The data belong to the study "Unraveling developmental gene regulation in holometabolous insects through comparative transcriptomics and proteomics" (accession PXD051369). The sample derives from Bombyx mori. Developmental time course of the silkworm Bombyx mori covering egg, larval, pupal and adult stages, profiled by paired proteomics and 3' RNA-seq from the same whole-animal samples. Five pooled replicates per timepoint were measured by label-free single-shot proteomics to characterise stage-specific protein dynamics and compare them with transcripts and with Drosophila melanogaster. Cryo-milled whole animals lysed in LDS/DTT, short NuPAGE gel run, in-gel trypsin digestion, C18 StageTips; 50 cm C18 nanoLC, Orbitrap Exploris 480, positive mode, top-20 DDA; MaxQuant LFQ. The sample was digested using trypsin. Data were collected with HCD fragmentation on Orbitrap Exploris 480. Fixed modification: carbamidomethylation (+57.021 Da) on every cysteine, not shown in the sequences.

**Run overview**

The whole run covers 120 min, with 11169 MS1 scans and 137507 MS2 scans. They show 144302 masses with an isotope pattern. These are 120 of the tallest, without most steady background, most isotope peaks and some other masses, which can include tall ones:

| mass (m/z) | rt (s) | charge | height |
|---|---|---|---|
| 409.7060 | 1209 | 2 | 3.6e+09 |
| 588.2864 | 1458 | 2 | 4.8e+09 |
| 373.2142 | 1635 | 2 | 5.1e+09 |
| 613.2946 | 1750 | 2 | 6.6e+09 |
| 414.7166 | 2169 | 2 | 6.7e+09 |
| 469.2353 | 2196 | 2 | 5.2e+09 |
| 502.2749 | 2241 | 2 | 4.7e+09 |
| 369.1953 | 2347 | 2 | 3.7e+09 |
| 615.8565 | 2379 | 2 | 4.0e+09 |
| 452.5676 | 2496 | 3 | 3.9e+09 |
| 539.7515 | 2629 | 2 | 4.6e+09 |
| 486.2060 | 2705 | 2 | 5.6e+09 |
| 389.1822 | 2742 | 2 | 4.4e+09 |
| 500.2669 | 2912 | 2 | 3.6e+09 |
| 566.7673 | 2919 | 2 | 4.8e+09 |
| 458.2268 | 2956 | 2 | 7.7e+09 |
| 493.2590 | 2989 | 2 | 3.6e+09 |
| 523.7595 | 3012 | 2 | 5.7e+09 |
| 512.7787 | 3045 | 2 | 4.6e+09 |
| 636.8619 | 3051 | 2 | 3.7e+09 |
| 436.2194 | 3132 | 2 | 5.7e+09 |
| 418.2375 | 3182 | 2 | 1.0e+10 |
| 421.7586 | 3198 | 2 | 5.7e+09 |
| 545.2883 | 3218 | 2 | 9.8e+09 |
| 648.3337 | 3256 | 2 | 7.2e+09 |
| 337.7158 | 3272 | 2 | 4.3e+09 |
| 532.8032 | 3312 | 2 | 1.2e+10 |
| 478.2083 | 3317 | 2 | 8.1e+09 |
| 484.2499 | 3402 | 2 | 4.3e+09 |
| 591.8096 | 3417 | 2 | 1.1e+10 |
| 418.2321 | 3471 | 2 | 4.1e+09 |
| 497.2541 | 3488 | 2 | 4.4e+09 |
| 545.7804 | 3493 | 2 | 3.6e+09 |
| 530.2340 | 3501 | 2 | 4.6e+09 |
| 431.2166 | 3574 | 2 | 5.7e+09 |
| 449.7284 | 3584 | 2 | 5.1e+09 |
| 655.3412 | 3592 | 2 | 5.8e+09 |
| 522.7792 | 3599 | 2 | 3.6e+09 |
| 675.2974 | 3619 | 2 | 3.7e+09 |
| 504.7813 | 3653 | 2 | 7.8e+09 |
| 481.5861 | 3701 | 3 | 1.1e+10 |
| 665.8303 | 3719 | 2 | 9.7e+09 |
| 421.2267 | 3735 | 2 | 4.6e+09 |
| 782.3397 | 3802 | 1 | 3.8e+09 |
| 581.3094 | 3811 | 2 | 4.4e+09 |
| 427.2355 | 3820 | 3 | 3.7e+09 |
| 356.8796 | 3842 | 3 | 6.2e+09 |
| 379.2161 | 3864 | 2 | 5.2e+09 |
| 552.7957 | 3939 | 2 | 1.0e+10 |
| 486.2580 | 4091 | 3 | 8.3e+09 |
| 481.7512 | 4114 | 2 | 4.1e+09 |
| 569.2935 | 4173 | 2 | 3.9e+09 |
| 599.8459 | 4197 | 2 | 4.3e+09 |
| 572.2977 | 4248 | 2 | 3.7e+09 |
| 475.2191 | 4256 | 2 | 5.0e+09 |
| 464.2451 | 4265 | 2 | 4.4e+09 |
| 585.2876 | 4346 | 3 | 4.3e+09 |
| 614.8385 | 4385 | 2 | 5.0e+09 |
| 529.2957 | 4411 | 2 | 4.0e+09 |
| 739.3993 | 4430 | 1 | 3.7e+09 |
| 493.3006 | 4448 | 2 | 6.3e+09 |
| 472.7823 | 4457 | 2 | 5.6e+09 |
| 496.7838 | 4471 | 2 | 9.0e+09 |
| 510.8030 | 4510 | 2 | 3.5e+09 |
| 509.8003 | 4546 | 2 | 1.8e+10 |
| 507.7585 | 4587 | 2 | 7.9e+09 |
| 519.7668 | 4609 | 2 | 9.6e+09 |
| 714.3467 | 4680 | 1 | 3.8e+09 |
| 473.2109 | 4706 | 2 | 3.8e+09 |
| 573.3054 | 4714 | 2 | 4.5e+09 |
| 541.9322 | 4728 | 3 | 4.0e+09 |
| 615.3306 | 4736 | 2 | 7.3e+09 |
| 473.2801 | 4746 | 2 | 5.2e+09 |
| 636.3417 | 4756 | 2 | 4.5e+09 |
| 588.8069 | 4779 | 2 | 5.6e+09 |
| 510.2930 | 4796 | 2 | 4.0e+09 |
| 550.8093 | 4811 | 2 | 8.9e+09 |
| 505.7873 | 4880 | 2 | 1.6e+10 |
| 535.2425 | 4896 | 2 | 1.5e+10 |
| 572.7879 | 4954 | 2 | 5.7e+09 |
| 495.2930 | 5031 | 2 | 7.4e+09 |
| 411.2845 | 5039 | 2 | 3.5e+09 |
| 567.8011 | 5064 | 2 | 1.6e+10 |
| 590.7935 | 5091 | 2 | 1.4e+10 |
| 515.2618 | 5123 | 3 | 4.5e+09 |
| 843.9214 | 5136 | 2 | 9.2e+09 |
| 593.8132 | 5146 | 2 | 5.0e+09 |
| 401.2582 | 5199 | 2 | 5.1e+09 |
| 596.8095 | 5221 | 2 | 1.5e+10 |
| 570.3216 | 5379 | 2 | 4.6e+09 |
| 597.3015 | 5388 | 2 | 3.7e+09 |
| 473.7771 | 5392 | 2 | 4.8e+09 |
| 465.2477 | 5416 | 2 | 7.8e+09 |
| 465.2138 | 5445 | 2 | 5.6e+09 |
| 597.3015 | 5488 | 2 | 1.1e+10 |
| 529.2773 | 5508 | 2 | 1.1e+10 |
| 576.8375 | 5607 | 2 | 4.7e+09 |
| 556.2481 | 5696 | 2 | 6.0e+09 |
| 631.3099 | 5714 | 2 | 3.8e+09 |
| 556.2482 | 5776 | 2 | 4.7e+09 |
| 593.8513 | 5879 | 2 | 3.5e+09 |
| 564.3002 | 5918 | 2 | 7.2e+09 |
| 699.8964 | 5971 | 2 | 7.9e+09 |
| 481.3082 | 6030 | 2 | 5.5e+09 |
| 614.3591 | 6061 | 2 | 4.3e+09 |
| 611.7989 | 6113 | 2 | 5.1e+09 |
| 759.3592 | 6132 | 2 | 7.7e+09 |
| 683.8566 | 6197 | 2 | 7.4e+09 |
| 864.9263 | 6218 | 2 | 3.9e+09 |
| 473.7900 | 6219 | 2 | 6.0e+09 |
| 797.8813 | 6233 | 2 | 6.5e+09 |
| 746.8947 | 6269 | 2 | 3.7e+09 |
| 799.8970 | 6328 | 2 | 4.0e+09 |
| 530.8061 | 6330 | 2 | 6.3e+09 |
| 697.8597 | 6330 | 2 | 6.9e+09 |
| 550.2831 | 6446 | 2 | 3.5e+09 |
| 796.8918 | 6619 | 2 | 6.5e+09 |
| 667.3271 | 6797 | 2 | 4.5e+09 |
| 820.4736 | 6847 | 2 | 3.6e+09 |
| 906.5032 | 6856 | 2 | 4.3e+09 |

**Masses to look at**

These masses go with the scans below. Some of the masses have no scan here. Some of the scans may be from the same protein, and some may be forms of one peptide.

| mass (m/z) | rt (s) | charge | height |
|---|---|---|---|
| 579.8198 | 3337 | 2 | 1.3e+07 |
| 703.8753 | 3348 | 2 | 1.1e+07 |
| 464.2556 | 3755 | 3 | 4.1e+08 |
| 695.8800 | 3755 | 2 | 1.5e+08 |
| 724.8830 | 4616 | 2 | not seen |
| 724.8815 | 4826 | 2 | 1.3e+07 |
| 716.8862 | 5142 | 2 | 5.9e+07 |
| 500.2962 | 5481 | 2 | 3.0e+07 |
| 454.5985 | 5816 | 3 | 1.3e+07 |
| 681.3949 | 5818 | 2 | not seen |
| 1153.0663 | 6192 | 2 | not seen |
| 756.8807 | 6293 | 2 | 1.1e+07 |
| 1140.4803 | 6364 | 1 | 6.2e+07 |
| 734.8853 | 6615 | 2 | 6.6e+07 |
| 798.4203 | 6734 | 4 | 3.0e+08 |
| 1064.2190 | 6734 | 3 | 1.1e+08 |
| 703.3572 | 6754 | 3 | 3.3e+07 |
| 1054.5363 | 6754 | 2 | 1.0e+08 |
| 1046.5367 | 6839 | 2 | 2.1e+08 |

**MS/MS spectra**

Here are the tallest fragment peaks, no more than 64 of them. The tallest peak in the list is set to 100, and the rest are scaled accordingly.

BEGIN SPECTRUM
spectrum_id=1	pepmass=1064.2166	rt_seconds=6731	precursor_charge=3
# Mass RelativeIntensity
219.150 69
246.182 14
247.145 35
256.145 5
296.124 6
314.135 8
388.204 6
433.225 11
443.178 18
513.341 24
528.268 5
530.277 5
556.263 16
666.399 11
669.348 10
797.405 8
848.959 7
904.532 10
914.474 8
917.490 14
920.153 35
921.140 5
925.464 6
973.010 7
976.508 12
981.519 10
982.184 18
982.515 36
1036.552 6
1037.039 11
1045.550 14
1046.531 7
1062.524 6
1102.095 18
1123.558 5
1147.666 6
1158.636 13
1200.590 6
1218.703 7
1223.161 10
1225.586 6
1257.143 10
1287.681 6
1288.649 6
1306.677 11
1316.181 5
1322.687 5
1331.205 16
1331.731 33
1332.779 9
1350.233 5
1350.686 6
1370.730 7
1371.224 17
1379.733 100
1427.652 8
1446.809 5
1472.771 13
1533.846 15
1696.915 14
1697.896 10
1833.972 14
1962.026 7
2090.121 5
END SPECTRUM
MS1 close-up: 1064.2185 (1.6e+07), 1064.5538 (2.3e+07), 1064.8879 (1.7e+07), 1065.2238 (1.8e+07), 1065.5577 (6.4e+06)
Peak assignments: 246.182 (y2), 513.341 (y5), 904.532 (y8), 1147.666 (y10), 1218.703 (y11), 666.399 (y12^2+), 1446.809 (y13), 1533.846 (y14), 1696.915 (y15), 848.959 (y15^2+), 1833.972 (y16), 917.490 (y16^2+), 1962.026 (y17), 981.519 (y17^2+), 1045.550 (y18^2+), 1102.095 (y19^2+), 1158.636 (y20^2+), 1223.161 (y21^2+), 1287.681 (y22^2+), 1331.205 (y23^2+), 1379.733 (y24^2+), 920.153 (y24^3+), 1472.771 (y25^2+), 247.145 (b2), 433.225 (b3), 530.277 (b4), 973.010 (y17-17^2+), 1036.552 (y18-18^2+), 1037.039 (y18-17^2+), 1322.687 (y23-17^2+), 1370.730 (y24-18^2+), 219.150 (a2), 296.124 (PSE-18 internal), 314.135 (PSE internal), 443.178 (PSEE internal), 556.263 (PSEEL internal), 669.348 (PSEELL internal), 1371.224 (y24-18^2+ isotope)
Match: FVWPSEELLQQHYSDLASRPFFPGLVK (99%)
Source protein: Nucleoside diphosphate kinase (100101186, Q1HPI5)

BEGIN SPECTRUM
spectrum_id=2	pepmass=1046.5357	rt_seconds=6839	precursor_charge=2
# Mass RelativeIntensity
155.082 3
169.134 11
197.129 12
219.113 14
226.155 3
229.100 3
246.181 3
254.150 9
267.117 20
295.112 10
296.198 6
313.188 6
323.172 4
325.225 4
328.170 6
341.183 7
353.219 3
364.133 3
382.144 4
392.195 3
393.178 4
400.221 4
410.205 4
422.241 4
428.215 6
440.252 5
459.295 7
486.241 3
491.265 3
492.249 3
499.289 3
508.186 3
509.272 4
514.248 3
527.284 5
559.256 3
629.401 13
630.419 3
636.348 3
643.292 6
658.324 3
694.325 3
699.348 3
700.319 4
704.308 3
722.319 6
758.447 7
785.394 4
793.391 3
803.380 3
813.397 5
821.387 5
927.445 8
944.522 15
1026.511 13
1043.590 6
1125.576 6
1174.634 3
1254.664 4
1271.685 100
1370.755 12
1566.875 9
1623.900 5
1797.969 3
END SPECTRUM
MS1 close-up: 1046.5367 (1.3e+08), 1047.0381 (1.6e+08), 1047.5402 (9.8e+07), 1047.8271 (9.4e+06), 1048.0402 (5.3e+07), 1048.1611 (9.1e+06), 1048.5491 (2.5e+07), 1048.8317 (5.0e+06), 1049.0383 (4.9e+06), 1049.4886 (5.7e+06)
Peak assignments: 246.181 (y2), 459.295 (y4), 629.401 (y6), 758.447 (y7), 944.522 (y8), 1043.590 (y9), 1174.634 (y10), 1271.685 (y11), 636.348 (y11^2+), 1370.755 (y12), 1566.875 (y14), 1623.900 (y15), 1797.969 (y17), 295.112 (b2), 382.144 (b3), 722.319 (b7), 821.387 (b8), 1254.664 (y11-17), 364.133 (b3-18), 508.186 (b5-18), 704.308 (b7-18), 803.380 (b8-18), 267.117 (a2), 694.325 (a7), 793.391 (a8), 155.082 (GP internal), 169.134 (PV-28 internal), 197.129 (PV internal), 229.100 (PM internal), 254.150 (GPV internal), 296.198 (PVV internal), 313.188 (NVV internal), 328.170 (VPM internal), 341.183 (SGPV internal), 353.219 (GPVV internal), 514.248 (PMVW internal), 643.292 (PMVWE internal), 700.319 (PMVWEG internal)
Match: YMSSGPVVPMVWEGLNVVK (99%)
Source protein: Nucleoside diphosphate kinase (100101186, Q1HPI5)

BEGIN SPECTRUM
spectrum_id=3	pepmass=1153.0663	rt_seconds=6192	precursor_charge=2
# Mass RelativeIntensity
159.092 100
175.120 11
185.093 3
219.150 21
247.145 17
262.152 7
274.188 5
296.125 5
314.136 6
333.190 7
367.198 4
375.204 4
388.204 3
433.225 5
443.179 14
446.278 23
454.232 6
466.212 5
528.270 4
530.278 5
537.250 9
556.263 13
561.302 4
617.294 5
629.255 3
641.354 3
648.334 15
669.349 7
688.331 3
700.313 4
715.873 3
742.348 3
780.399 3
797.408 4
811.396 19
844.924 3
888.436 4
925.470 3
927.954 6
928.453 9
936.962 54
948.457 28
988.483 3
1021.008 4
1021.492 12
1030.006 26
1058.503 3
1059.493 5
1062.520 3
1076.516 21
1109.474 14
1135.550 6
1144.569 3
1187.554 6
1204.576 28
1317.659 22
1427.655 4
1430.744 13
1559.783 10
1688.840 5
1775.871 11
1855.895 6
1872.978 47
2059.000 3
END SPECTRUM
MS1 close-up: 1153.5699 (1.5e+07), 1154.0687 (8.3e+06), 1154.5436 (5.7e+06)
Compared with scan 1, the neutral mass is about 885.51 Da lighter. Shared peaks include that scan's b2, b3 and b4. Shifted by that mass: scan 1's y10 to 262.152 (y2 here), y11 to 333.190 (y3 here), y13 to 561.302 (y5 here), y14 to 648.334 (y6 here), y15 to 811.396 (y7 here).
Peak assignments: 175.120 (y1), 262.152 (y2), 333.190 (y3), 446.278 (y4), 561.302 (y5), 648.334 (y6), 811.396 (y7), 948.457 (y8), 1076.516 (y9), 1204.576 (y10), 1317.659 (y11), 1430.744 (y12), 715.873 (y12^2+), 1559.783 (y13), 780.399 (y13^2+), 1688.840 (y14), 844.924 (y14^2+), 1775.871 (y15), 888.436 (y15^2+), 936.962 (y16^2+), 2059.000 (y17), 1030.006 (y17^2+), 247.145 (b2), 433.225 (b3), 530.278 (b4), 988.483 (b8), 1058.503 (y9-18), 1059.493 (y9-17), 1187.554 (y10-17), 1855.895 (y16-17), 927.954 (y16-18^2+), 928.453 (y16-17^2+), 1021.492 (y17-17^2+), 219.150 (a2), 185.093 (PS internal), 296.125 (PSE-18 internal), 314.136 (PSE internal), 443.179 (PSEE internal), 556.263 (PSEEL internal), 669.349 (PSEELL internal), 159.092 (W immonium)
Match: FVWPSEELLQQHYSDLASR (99%)
Source protein: Nucleoside diphosphate kinase (100101186, Q1HPI5)

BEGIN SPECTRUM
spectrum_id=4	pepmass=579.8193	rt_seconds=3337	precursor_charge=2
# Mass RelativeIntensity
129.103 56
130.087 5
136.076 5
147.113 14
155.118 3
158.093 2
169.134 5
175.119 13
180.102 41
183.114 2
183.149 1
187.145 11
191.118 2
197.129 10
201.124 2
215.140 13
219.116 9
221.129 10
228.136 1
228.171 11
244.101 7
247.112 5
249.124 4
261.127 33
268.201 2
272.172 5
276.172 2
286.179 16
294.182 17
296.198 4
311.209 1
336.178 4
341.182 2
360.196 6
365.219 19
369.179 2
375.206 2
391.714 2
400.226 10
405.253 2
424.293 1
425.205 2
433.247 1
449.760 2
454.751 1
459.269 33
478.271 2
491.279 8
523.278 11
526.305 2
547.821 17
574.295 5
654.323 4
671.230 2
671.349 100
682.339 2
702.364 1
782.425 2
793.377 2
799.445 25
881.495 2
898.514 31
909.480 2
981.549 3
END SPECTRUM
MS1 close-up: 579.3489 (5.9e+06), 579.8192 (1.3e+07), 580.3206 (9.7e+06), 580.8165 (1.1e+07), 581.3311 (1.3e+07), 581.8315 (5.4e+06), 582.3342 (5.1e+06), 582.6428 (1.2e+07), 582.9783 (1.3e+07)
Peak assignments: 175.119 (y1), 459.269 (y4), 574.295 (y5), 671.349 (y6), 336.178 (y6^2+), 799.445 (y7), 400.226 (y7^2+), 898.514 (y8), 449.760 (y8^2+), 523.278 (y9^2+), 261.127 (b2), 360.196 (b3), 158.093 (y1-17), 654.323 (y6-17), 782.425 (y7-17), 391.714 (y7-17^2+), 981.549 (y9-64), 491.279 (y9-64^2+), 197.129 (b2-64), 296.198 (b3-64), 424.293 (b4-64), 547.821 (prec-64^2+), 219.116 (M(ox)V-28 internal), 228.136 (VQ internal), 228.171 (VK internal), 247.112 (M(ox)V internal), 341.182 (KPD internal), 369.179 (PDGV internal), 375.206 (M(ox)VK internal)
Match: IM(ox)VKPDGVQR (99%)
Source protein: Nucleoside diphosphate kinase (100101186, Q1HPI5)

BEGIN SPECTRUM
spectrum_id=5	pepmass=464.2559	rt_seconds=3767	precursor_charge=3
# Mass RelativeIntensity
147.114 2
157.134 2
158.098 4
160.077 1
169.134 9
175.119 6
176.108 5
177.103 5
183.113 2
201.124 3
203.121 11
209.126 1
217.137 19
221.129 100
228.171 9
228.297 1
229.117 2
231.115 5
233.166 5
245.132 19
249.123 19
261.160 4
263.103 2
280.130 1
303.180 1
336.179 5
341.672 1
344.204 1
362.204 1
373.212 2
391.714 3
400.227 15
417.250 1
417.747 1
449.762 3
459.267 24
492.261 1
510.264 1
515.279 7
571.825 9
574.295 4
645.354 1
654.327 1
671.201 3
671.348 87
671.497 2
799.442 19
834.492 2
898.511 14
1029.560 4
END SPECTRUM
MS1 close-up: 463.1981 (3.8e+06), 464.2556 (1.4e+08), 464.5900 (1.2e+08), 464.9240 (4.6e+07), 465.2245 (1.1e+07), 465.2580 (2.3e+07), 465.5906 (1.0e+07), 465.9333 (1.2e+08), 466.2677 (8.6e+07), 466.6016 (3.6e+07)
Compared with scan 4, this peptide measures about 232.12 Da heavier. Recurring here: that scan's y4, y5, y6, y6^2+, y7, y7^2+, y8 and y8^2+.
Peak assignments: 175.119 (y1), 303.180 (y2), 459.267 (y4), 574.295 (y5), 671.348 (y6), 336.179 (y6^2+), 799.442 (y7), 400.227 (y7^2+), 898.511 (y8), 449.762 (y8^2+), 1029.560 (y9), 515.279 (y9^2+), 571.825 (y10^2+), 645.354 (y11^2+), 249.123 (b2), 362.204 (b3), 654.327 (y6-17), 391.714 (y7-17^2+), 231.115 (b2-18), 344.204 (b3-18), 221.129 (a2), 217.137 (IM-28 internal), 228.171 (VK internal), 233.166 (FI-28 internal), 245.132 (IM internal), 261.160 (FI internal)
Match: TFIMVKPDGVQR (99%)
Source protein: Nucleoside diphosphate kinase (100101186, Q1HPI5)

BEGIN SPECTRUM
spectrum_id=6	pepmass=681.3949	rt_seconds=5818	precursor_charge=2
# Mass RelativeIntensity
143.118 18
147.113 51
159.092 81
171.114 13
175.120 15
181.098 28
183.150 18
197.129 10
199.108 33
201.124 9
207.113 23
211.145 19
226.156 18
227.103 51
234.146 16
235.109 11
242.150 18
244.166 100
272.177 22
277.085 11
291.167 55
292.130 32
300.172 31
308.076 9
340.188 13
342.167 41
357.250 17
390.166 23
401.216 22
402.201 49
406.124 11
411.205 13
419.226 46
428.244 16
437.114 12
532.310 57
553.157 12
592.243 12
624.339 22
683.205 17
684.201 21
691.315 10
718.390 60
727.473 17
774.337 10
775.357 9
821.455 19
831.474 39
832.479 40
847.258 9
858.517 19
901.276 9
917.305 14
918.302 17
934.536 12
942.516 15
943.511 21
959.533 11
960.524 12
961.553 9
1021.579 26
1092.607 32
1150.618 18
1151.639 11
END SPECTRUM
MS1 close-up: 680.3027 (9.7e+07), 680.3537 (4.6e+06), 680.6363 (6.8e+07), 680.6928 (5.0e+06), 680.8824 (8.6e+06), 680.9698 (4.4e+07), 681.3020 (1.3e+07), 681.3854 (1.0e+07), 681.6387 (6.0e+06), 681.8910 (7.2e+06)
Peak assignments: 147.113 (y1), 821.455 (y6), 934.536 (y7), 1092.607 (y9), 171.114 (b2), 143.118 (a2)
Match: GLVGTIIERFEK (90%)
Source protein: Nucleoside diphosphate kinase (100101186, Q1HPI5)
Looks chimeric with: MNCM(ox)EYAYQLWLQGSK, 3+, precursor 679.97. Ions: 234.146 (y2), 291.167 (y3), 406.124 (b3), 419.226 (y4), 532.310 (y5), 553.157 (b4), 718.390 (y6), 831.474 (y7), 959.533 (y8)

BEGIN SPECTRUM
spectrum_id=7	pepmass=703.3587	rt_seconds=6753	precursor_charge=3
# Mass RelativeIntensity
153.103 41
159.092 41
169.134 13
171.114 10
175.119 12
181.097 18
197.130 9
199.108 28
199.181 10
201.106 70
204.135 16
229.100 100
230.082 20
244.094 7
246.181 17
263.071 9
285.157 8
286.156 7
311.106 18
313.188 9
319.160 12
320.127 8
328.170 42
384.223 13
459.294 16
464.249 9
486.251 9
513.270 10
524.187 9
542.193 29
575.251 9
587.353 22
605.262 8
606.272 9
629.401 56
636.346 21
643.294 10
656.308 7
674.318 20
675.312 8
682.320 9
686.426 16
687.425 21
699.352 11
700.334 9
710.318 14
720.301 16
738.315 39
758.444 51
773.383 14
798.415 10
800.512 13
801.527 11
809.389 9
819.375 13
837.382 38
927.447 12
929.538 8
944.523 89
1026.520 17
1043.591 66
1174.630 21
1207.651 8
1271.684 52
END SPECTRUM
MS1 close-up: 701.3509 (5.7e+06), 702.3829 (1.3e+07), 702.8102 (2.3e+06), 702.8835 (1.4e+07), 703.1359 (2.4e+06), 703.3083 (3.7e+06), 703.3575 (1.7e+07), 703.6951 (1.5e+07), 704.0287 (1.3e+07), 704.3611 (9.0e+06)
Relative to scan 2, this peptide measures about 16.00 Da heavier. Recurring here: that scan's y4, y6, y7, y8, y9, y10, y11 and y11^2+. Moved by the same mass: that scan's b2 to 311.106, b7 to 738.315, b8 to 837.382.
Peak assignments: 246.181 (y2), 459.294 (y4), 629.401 (y6), 758.444 (y7), 944.523 (y8), 1043.591 (y9), 1174.630 (y10), 1271.684 (y11), 636.346 (y11^2+), 311.106 (b2), 542.193 (b5), 738.315 (b7), 837.382 (b8), 464.249 (y8-17^2+), 524.187 (b5-18), 575.251 (b6-64), 674.318 (b7-64), 720.301 (b7-18), 773.383 (b8-64), 819.375 (b8-18), 710.318 (a7), 809.389 (a8), 169.134 (PV-28 internal), 171.114 (GL internal), 197.130 (PV internal), 201.106 (PM-28 internal), 229.100 (PM internal), 285.157 (GLN internal), 286.156 (VW internal), 313.188 (NVV internal), 328.170 (VPM internal), 384.223 (GLNV internal), 643.294 (PMVWE internal), 159.092 (W immonium)
Match: YM(ox)SSGPVVPMVWEGLNVVK (99%)
Source protein: Nucleoside diphosphate kinase (100101186, Q1HPI5)

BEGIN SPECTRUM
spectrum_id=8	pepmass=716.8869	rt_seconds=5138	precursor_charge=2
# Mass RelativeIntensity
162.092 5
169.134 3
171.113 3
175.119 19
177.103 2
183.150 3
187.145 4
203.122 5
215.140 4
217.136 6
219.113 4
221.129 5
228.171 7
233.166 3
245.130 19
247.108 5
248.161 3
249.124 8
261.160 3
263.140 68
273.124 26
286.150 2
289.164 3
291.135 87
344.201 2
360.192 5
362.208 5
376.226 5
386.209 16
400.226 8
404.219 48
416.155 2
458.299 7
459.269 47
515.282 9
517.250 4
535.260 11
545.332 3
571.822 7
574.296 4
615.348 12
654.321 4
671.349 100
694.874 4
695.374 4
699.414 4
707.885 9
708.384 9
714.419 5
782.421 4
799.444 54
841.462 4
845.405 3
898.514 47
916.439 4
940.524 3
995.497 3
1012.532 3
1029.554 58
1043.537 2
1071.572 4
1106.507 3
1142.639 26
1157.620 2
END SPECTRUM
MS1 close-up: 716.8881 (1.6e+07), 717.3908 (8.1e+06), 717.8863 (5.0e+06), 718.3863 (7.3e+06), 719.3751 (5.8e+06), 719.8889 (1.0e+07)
Relative to scan 5, this peptide measures about 42.01 Da heavier. Recurring here: scan 5's y5, y6, y7, y7^2+, y8, y9, y9^2+ and y10^2+. Shifted by that mass: that scan's b2 to 291.135, b3 to 404.219.
Peak assignments: 175.119 (y1), 459.269 (y4), 574.296 (y5), 671.349 (y6), 799.444 (y7), 400.226 (y7^2+), 898.514 (y8), 1029.554 (y9), 515.282 (y9^2+), 1142.639 (y10), 571.822 (y10^2+), 291.135 (b2), 404.219 (b3), 535.260 (b4), 286.150 (y2-17), 654.321 (y6-17), 782.421 (y7-17), 1012.532 (y9-17), 273.124 (b2-18), 386.209 (b3-18), 517.250 (b4-18), 841.462 (b7-18), 263.140 (a2), 376.226 (a3), 707.885 (prec-18^2+), 217.136 (IM-28 internal), 228.171 (VK internal), 233.166 (FI-28 internal), 245.130 (IM internal), 261.160 (FI internal), 344.201 (IMV internal), 708.384 (prec-18^2+ isotope)
Match: (ac)-TFIMVKPDGVQR (80%)
Source protein: Nucleoside diphosphate kinase (100101186, Q1HPI5), if the peptide is right

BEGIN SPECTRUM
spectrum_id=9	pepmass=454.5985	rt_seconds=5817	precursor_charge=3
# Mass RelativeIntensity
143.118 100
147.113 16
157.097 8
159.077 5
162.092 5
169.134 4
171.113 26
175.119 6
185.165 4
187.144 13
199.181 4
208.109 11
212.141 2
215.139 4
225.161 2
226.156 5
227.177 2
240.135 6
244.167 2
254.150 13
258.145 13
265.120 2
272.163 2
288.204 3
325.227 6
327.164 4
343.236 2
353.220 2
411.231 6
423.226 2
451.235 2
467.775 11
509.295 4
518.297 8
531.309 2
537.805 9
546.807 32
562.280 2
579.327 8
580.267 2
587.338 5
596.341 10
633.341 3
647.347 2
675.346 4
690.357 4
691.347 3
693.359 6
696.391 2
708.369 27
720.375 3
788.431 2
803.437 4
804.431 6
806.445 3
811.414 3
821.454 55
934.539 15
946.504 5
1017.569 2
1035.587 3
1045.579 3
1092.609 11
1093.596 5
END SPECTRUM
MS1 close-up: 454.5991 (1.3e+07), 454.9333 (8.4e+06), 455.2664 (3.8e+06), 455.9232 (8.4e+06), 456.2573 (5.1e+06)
Same neutral mass as scan 6, at another charge and at about the same time. Recurring here: that scan's b2, y1, y6, y7 and y9.
Peak assignments: 147.113 (y1), 423.226 (y3), 579.327 (y4), 708.369 (y5), 821.454 (y6), 411.231 (y6^2+), 934.539 (y7), 467.775 (y7^2+), 1035.587 (y8), 518.297 (y8^2+), 1092.609 (y9), 546.807 (y9^2+), 596.341 (y10^2+), 171.113 (b2), 258.145 (y2-18), 690.357 (y5-18), 691.347 (y5-17), 803.437 (y6-18), 804.431 (y6-17), 1017.569 (y8-18), 509.295 (y8-18^2+), 537.805 (y9-18^2+), 587.338 (y10-18^2+), 143.118 (a2), 157.097 (VG internal), 159.077 (GT internal), 187.144 (TI-28 internal), 199.181 (II-28 internal), 215.139 (TI internal), 227.177 (II internal), 254.150 (GTI-18 internal), 272.163 (GTI internal)
Match: GLVGTIIERFEK (99%)
Source protein: Nucleoside diphosphate kinase (100101186, Q1HPI5)

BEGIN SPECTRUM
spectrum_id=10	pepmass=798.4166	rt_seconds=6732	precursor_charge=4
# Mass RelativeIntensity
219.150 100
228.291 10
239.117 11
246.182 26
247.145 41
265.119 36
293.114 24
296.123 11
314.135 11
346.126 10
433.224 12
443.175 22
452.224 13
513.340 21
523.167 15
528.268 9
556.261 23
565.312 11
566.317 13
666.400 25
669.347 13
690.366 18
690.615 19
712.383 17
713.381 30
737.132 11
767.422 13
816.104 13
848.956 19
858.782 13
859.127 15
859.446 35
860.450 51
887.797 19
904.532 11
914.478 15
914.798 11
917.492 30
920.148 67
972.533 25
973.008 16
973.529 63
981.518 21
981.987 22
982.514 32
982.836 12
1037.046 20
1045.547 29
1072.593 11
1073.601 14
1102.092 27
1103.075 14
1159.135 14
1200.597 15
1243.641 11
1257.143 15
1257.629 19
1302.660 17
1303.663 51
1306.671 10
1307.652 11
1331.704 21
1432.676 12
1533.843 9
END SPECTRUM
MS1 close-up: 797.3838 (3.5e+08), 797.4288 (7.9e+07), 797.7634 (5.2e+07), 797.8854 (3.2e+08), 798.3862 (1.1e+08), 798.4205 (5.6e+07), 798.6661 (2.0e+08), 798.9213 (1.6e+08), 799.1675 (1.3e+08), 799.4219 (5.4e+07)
Same neutral mass as scan 1, at another charge and at about the same time. The peaks in common include scan 1's y12^2+, y14, y15^2+, y16^2+, y17^2+, y18^2+, y19^2+ and y24^3+.
Peak assignments: 246.182 (y2), 513.340 (y5), 904.532 (y8), 666.400 (y12^2+), 1533.843 (y14), 767.422 (y14^2+), 848.956 (y15^2+), 917.492 (y16^2+), 981.518 (y17^2+), 1045.547 (y18^2+), 1102.092 (y19^2+), 858.782 (y22^3+), 887.797 (y23^3+), 920.148 (y24^3+), 690.366 (y24^4+), 247.145 (b2), 433.224 (b3), 973.008 (y17-17^2+), 219.150 (a2), 296.123 (PSE-18 internal), 314.135 (PSE internal), 346.126 (SEE internal), 443.175 (PSEE internal), 556.261 (PSEEL internal), 669.347 (PSEELL internal), 690.615 (y24^4+ isotope)
Match: FVWPSEELLQQHYSDLASRPFFPGLVK (99%)
Source protein: Nucleoside diphosphate kinase (100101186, Q1HPI5)

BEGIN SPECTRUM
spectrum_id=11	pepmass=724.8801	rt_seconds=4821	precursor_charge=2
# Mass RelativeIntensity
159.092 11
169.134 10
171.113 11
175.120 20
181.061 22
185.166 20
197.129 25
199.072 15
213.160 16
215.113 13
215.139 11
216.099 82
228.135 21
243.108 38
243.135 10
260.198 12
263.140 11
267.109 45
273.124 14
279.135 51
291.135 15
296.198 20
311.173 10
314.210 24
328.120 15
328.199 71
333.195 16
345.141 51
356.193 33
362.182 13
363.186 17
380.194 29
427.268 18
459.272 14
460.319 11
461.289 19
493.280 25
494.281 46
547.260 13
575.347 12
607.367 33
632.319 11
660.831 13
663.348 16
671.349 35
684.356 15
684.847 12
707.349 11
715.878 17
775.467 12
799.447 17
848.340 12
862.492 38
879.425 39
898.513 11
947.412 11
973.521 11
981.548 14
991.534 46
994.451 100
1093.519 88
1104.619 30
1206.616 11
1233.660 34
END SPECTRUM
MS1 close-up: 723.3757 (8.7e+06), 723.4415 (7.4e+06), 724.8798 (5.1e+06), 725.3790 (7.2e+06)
Peak assignments: 175.120 (y1), 459.272 (y4), 671.349 (y6), 799.447 (y7), 898.513 (y8), 291.135 (b2), 981.548 (y9-64), 273.124 (b2-18), 632.319 (b5-18), 263.140 (a2), 715.878 (prec-18^2+)
Match: (ac)-TFIM(ox)VKPDGVQR (30%)
Source protein: Nucleoside diphosphate kinase (100101186, Q1HPI5), if the peptide is right

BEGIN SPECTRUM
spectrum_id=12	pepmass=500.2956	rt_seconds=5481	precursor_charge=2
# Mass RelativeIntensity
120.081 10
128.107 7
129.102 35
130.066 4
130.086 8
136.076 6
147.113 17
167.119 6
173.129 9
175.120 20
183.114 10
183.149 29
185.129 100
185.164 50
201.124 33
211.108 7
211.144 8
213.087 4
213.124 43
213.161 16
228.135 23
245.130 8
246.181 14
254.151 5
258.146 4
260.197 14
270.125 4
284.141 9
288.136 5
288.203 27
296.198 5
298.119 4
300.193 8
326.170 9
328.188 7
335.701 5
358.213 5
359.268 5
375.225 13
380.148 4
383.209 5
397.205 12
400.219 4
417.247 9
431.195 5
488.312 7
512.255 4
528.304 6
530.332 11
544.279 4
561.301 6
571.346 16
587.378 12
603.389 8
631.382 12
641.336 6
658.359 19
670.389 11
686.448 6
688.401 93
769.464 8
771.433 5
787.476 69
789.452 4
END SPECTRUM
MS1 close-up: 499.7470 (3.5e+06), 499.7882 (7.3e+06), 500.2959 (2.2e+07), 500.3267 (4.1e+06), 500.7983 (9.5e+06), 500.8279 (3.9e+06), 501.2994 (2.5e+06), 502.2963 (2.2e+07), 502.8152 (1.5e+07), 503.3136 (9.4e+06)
Peak assignments: 175.120 (y1), 417.247 (y3), 530.332 (y4), 631.382 (y5), 688.401 (y6), 787.476 (y7), 213.124 (b2), 400.219 (y3-17), 670.389 (y6-18), 335.701 (y6-18^2+), 769.464 (y7-18), 185.129 (a2), 185.164 (LV-28 internal), 213.161 (LV internal), 258.146 (VGT internal)
Match: (ac)-GLVGTIIER (80%)
Source protein: Nucleoside diphosphate kinase (100101186, Q1HPI5), if the peptide is right

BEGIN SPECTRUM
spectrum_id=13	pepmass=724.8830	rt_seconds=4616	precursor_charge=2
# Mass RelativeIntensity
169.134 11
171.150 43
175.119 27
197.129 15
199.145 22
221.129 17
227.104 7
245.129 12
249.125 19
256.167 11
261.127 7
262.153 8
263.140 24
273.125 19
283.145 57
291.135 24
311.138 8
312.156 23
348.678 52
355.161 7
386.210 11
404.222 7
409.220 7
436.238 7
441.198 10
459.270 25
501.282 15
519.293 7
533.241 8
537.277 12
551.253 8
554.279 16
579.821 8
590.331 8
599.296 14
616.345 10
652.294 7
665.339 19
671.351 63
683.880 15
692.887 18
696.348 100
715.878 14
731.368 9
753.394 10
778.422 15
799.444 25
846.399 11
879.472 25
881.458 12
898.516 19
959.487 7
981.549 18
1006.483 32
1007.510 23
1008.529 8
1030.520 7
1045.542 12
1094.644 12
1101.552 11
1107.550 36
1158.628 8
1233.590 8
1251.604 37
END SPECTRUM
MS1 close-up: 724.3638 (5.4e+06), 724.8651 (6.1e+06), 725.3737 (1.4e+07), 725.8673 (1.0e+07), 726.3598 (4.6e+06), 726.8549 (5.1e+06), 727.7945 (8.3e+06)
Peak assignments: 175.119 (y1), 459.270 (y4), 671.351 (y6), 799.444 (y7), 898.516 (y8), 1045.542 (y9), 1158.628 (y10), 579.821 (y10^2+), 291.135 (b2), 404.222 (b3), 551.253 (b4), 778.422 (b6), 981.549 (y9-64), 273.125 (b2-18), 386.210 (b3-18), 533.241 (b4-18), 263.140 (a2), 692.887 (prec-64^2+), 715.878 (prec-18^2+)
Match: (ac)-TFIM(ox)VKPDGVQR (40%)
Source protein: Nucleoside diphosphate kinase (100101186, Q1HPI5), if the peptide is right

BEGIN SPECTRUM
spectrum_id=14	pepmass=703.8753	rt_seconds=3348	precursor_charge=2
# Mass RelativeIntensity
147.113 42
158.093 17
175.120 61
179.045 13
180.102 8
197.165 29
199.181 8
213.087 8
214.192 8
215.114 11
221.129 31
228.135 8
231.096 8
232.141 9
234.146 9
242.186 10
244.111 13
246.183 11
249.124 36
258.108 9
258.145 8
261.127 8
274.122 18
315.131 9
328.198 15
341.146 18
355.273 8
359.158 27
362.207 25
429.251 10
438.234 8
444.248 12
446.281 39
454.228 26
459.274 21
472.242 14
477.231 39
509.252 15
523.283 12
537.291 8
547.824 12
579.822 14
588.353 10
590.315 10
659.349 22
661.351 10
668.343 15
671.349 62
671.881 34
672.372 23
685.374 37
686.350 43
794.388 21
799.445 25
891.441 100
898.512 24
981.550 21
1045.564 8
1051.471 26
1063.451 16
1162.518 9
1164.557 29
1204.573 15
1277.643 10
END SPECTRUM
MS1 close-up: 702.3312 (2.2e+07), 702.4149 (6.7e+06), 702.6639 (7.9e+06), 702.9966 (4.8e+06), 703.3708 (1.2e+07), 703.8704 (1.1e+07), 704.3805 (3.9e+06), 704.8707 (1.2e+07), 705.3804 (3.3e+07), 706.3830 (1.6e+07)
Compared with scan 5, this peptide measures about 15.99 Da heavier. Recurring here: that scan's b2, b3, y1, y4, y6, y7 and y8. Shifted by that mass, divided by the ion's charge: scan 5's y9 to 1045.564, y9^2+ to 523.283, y10^2+ to 579.822.
Peak assignments: 175.120 (y1), 459.274 (y4), 671.349 (y6), 799.445 (y7), 898.512 (y8), 1045.564 (y9), 523.283 (y9^2+), 579.822 (y10^2+), 249.124 (b2), 362.207 (b3), 509.252 (b4), 158.093 (y1-17), 981.550 (y9-64), 547.824 (y10-64^2+), 221.129 (a2), 671.881 (prec-64^2+)
Match: TFIM(ox)VKPDGVQR (99%)
Source protein: Nucleoside diphosphate kinase (100101186, Q1HPI5)
Looks chimeric with: KIICPPGMAYGAK, 2+, precursor 703.37. Ions: 147.113 (y1), 242.186 (b2), 355.273 (b3), 438.234 (y4), 794.388 (y8), 891.441 (y9), 1051.471 (y10), 1164.557 (y11), 1277.643 (y12)

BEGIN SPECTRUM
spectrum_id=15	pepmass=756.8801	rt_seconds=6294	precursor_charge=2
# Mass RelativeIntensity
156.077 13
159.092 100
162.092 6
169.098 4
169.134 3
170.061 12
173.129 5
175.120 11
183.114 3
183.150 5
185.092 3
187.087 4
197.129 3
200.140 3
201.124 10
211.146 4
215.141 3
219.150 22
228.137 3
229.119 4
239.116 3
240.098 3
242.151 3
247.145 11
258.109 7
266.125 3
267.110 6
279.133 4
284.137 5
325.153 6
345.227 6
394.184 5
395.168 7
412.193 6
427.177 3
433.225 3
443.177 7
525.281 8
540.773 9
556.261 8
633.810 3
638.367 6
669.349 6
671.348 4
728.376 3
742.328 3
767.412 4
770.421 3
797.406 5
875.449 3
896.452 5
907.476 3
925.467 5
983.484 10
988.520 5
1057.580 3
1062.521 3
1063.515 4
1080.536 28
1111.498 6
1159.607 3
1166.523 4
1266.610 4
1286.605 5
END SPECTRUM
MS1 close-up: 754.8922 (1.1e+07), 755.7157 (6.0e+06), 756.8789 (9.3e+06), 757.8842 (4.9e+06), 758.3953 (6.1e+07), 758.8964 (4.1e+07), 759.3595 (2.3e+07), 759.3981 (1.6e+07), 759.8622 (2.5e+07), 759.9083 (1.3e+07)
Compared with scan 3, the neutral mass is about 792.37 Da lighter. Recurring here: scan 3's b2 and b3. Moved by the same mass: scan 3's y9 to 284.137 (y2 here), y10 to 412.193 (y3 here), y11 to 525.281 (y4 here), y12 to 638.367 (y5 here), y13 to 767.412 (y6 here).
Peak assignments: 156.077 (y1), 284.137 (y2), 412.193 (y3), 525.281 (y4), 638.367 (y5), 767.412 (y6), 896.452 (y7), 983.484 (y8), 1080.536 (y9), 540.773 (y9^2+), 1266.610 (y10), 633.810 (y10^2+), 247.145 (b2), 433.225 (b3), 266.125 (y2-18), 267.110 (y2-17), 394.184 (y3-18), 395.168 (y3-17), 1062.521 (y9-18), 1063.515 (y9-17), 219.150 (a2), 185.092 (PS internal), 242.151 (LQ internal), 443.177 (PSEE internal), 556.261 (PSEEL internal), 669.349 (PSEELL internal), 159.092 (W immonium)
Match: FVWPSEELLQQH (99%)
Source protein: Nucleoside diphosphate kinase (100101186, Q1HPI5)

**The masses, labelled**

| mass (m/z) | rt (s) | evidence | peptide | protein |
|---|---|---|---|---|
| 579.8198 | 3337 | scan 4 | IM(ox)VKPDGVQR | Nucleoside diphosphate kinase (Q1HPI5) |
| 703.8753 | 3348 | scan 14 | TFIM(ox)VKPDGVQR | Nucleoside diphosphate kinase (Q1HPI5) |
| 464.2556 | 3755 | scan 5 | TFIMVKPDGVQR | Nucleoside diphosphate kinase (Q1HPI5) |
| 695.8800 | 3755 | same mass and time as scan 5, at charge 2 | TFIMVKPDGVQR | Nucleoside diphosphate kinase (Q1HPI5) |
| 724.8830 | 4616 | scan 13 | (ac)-TFIM(ox)VKPDGVQR (only a guess) | Nucleoside diphosphate kinase (Q1HPI5), if the peptide is right |
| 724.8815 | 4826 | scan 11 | (ac)-TFIM(ox)VKPDGVQR (only a guess) | Nucleoside diphosphate kinase (Q1HPI5), if the peptide is right |
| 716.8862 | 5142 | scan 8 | (ac)-TFIMVKPDGVQR (uncertain) | Nucleoside diphosphate kinase (Q1HPI5), if the peptide is right |
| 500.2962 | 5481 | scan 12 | (ac)-GLVGTIIER (uncertain) | Nucleoside diphosphate kinase (Q1HPI5), if the peptide is right |
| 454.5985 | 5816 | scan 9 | GLVGTIIERFEK | Nucleoside diphosphate kinase (Q1HPI5) |
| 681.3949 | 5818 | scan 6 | GLVGTIIERFEK | Nucleoside diphosphate kinase (Q1HPI5) |
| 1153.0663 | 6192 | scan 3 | FVWPSEELLQQHYSDLASR | Nucleoside diphosphate kinase (Q1HPI5) |
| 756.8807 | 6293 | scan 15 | FVWPSEELLQQH | Nucleoside diphosphate kinase (Q1HPI5) |
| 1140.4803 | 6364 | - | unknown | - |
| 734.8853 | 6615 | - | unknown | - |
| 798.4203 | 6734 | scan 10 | FVWPSEELLQQHYSDLASRPFFPGLVK | Nucleoside diphosphate kinase (Q1HPI5) |
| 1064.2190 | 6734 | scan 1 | FVWPSEELLQQHYSDLASRPFFPGLVK | Nucleoside diphosphate kinase (Q1HPI5) |
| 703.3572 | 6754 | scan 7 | YM(ox)SSGPVVPMVWEGLNVVK | Nucleoside diphosphate kinase (Q1HPI5) |
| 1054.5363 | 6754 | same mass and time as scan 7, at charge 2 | YM(ox)SSGPVVPMVWEGLNVVK | Nucleoside diphosphate kinase (Q1HPI5) |
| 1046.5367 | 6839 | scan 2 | YMSSGPVVPMVWEGLNVVK | Nucleoside diphosphate kinase (Q1HPI5) |

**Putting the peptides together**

- Scans 1, 2, 3, 4, 5, 6, 7, 9, 10, 14 and 15: 7 peptides of Nucleoside diphosphate kinase (100101186, Q1HPI5). These scans cover residues 9-32 and 42-87 of its 154 residues. Scans 8, 11, 12 and 13 may belong here too.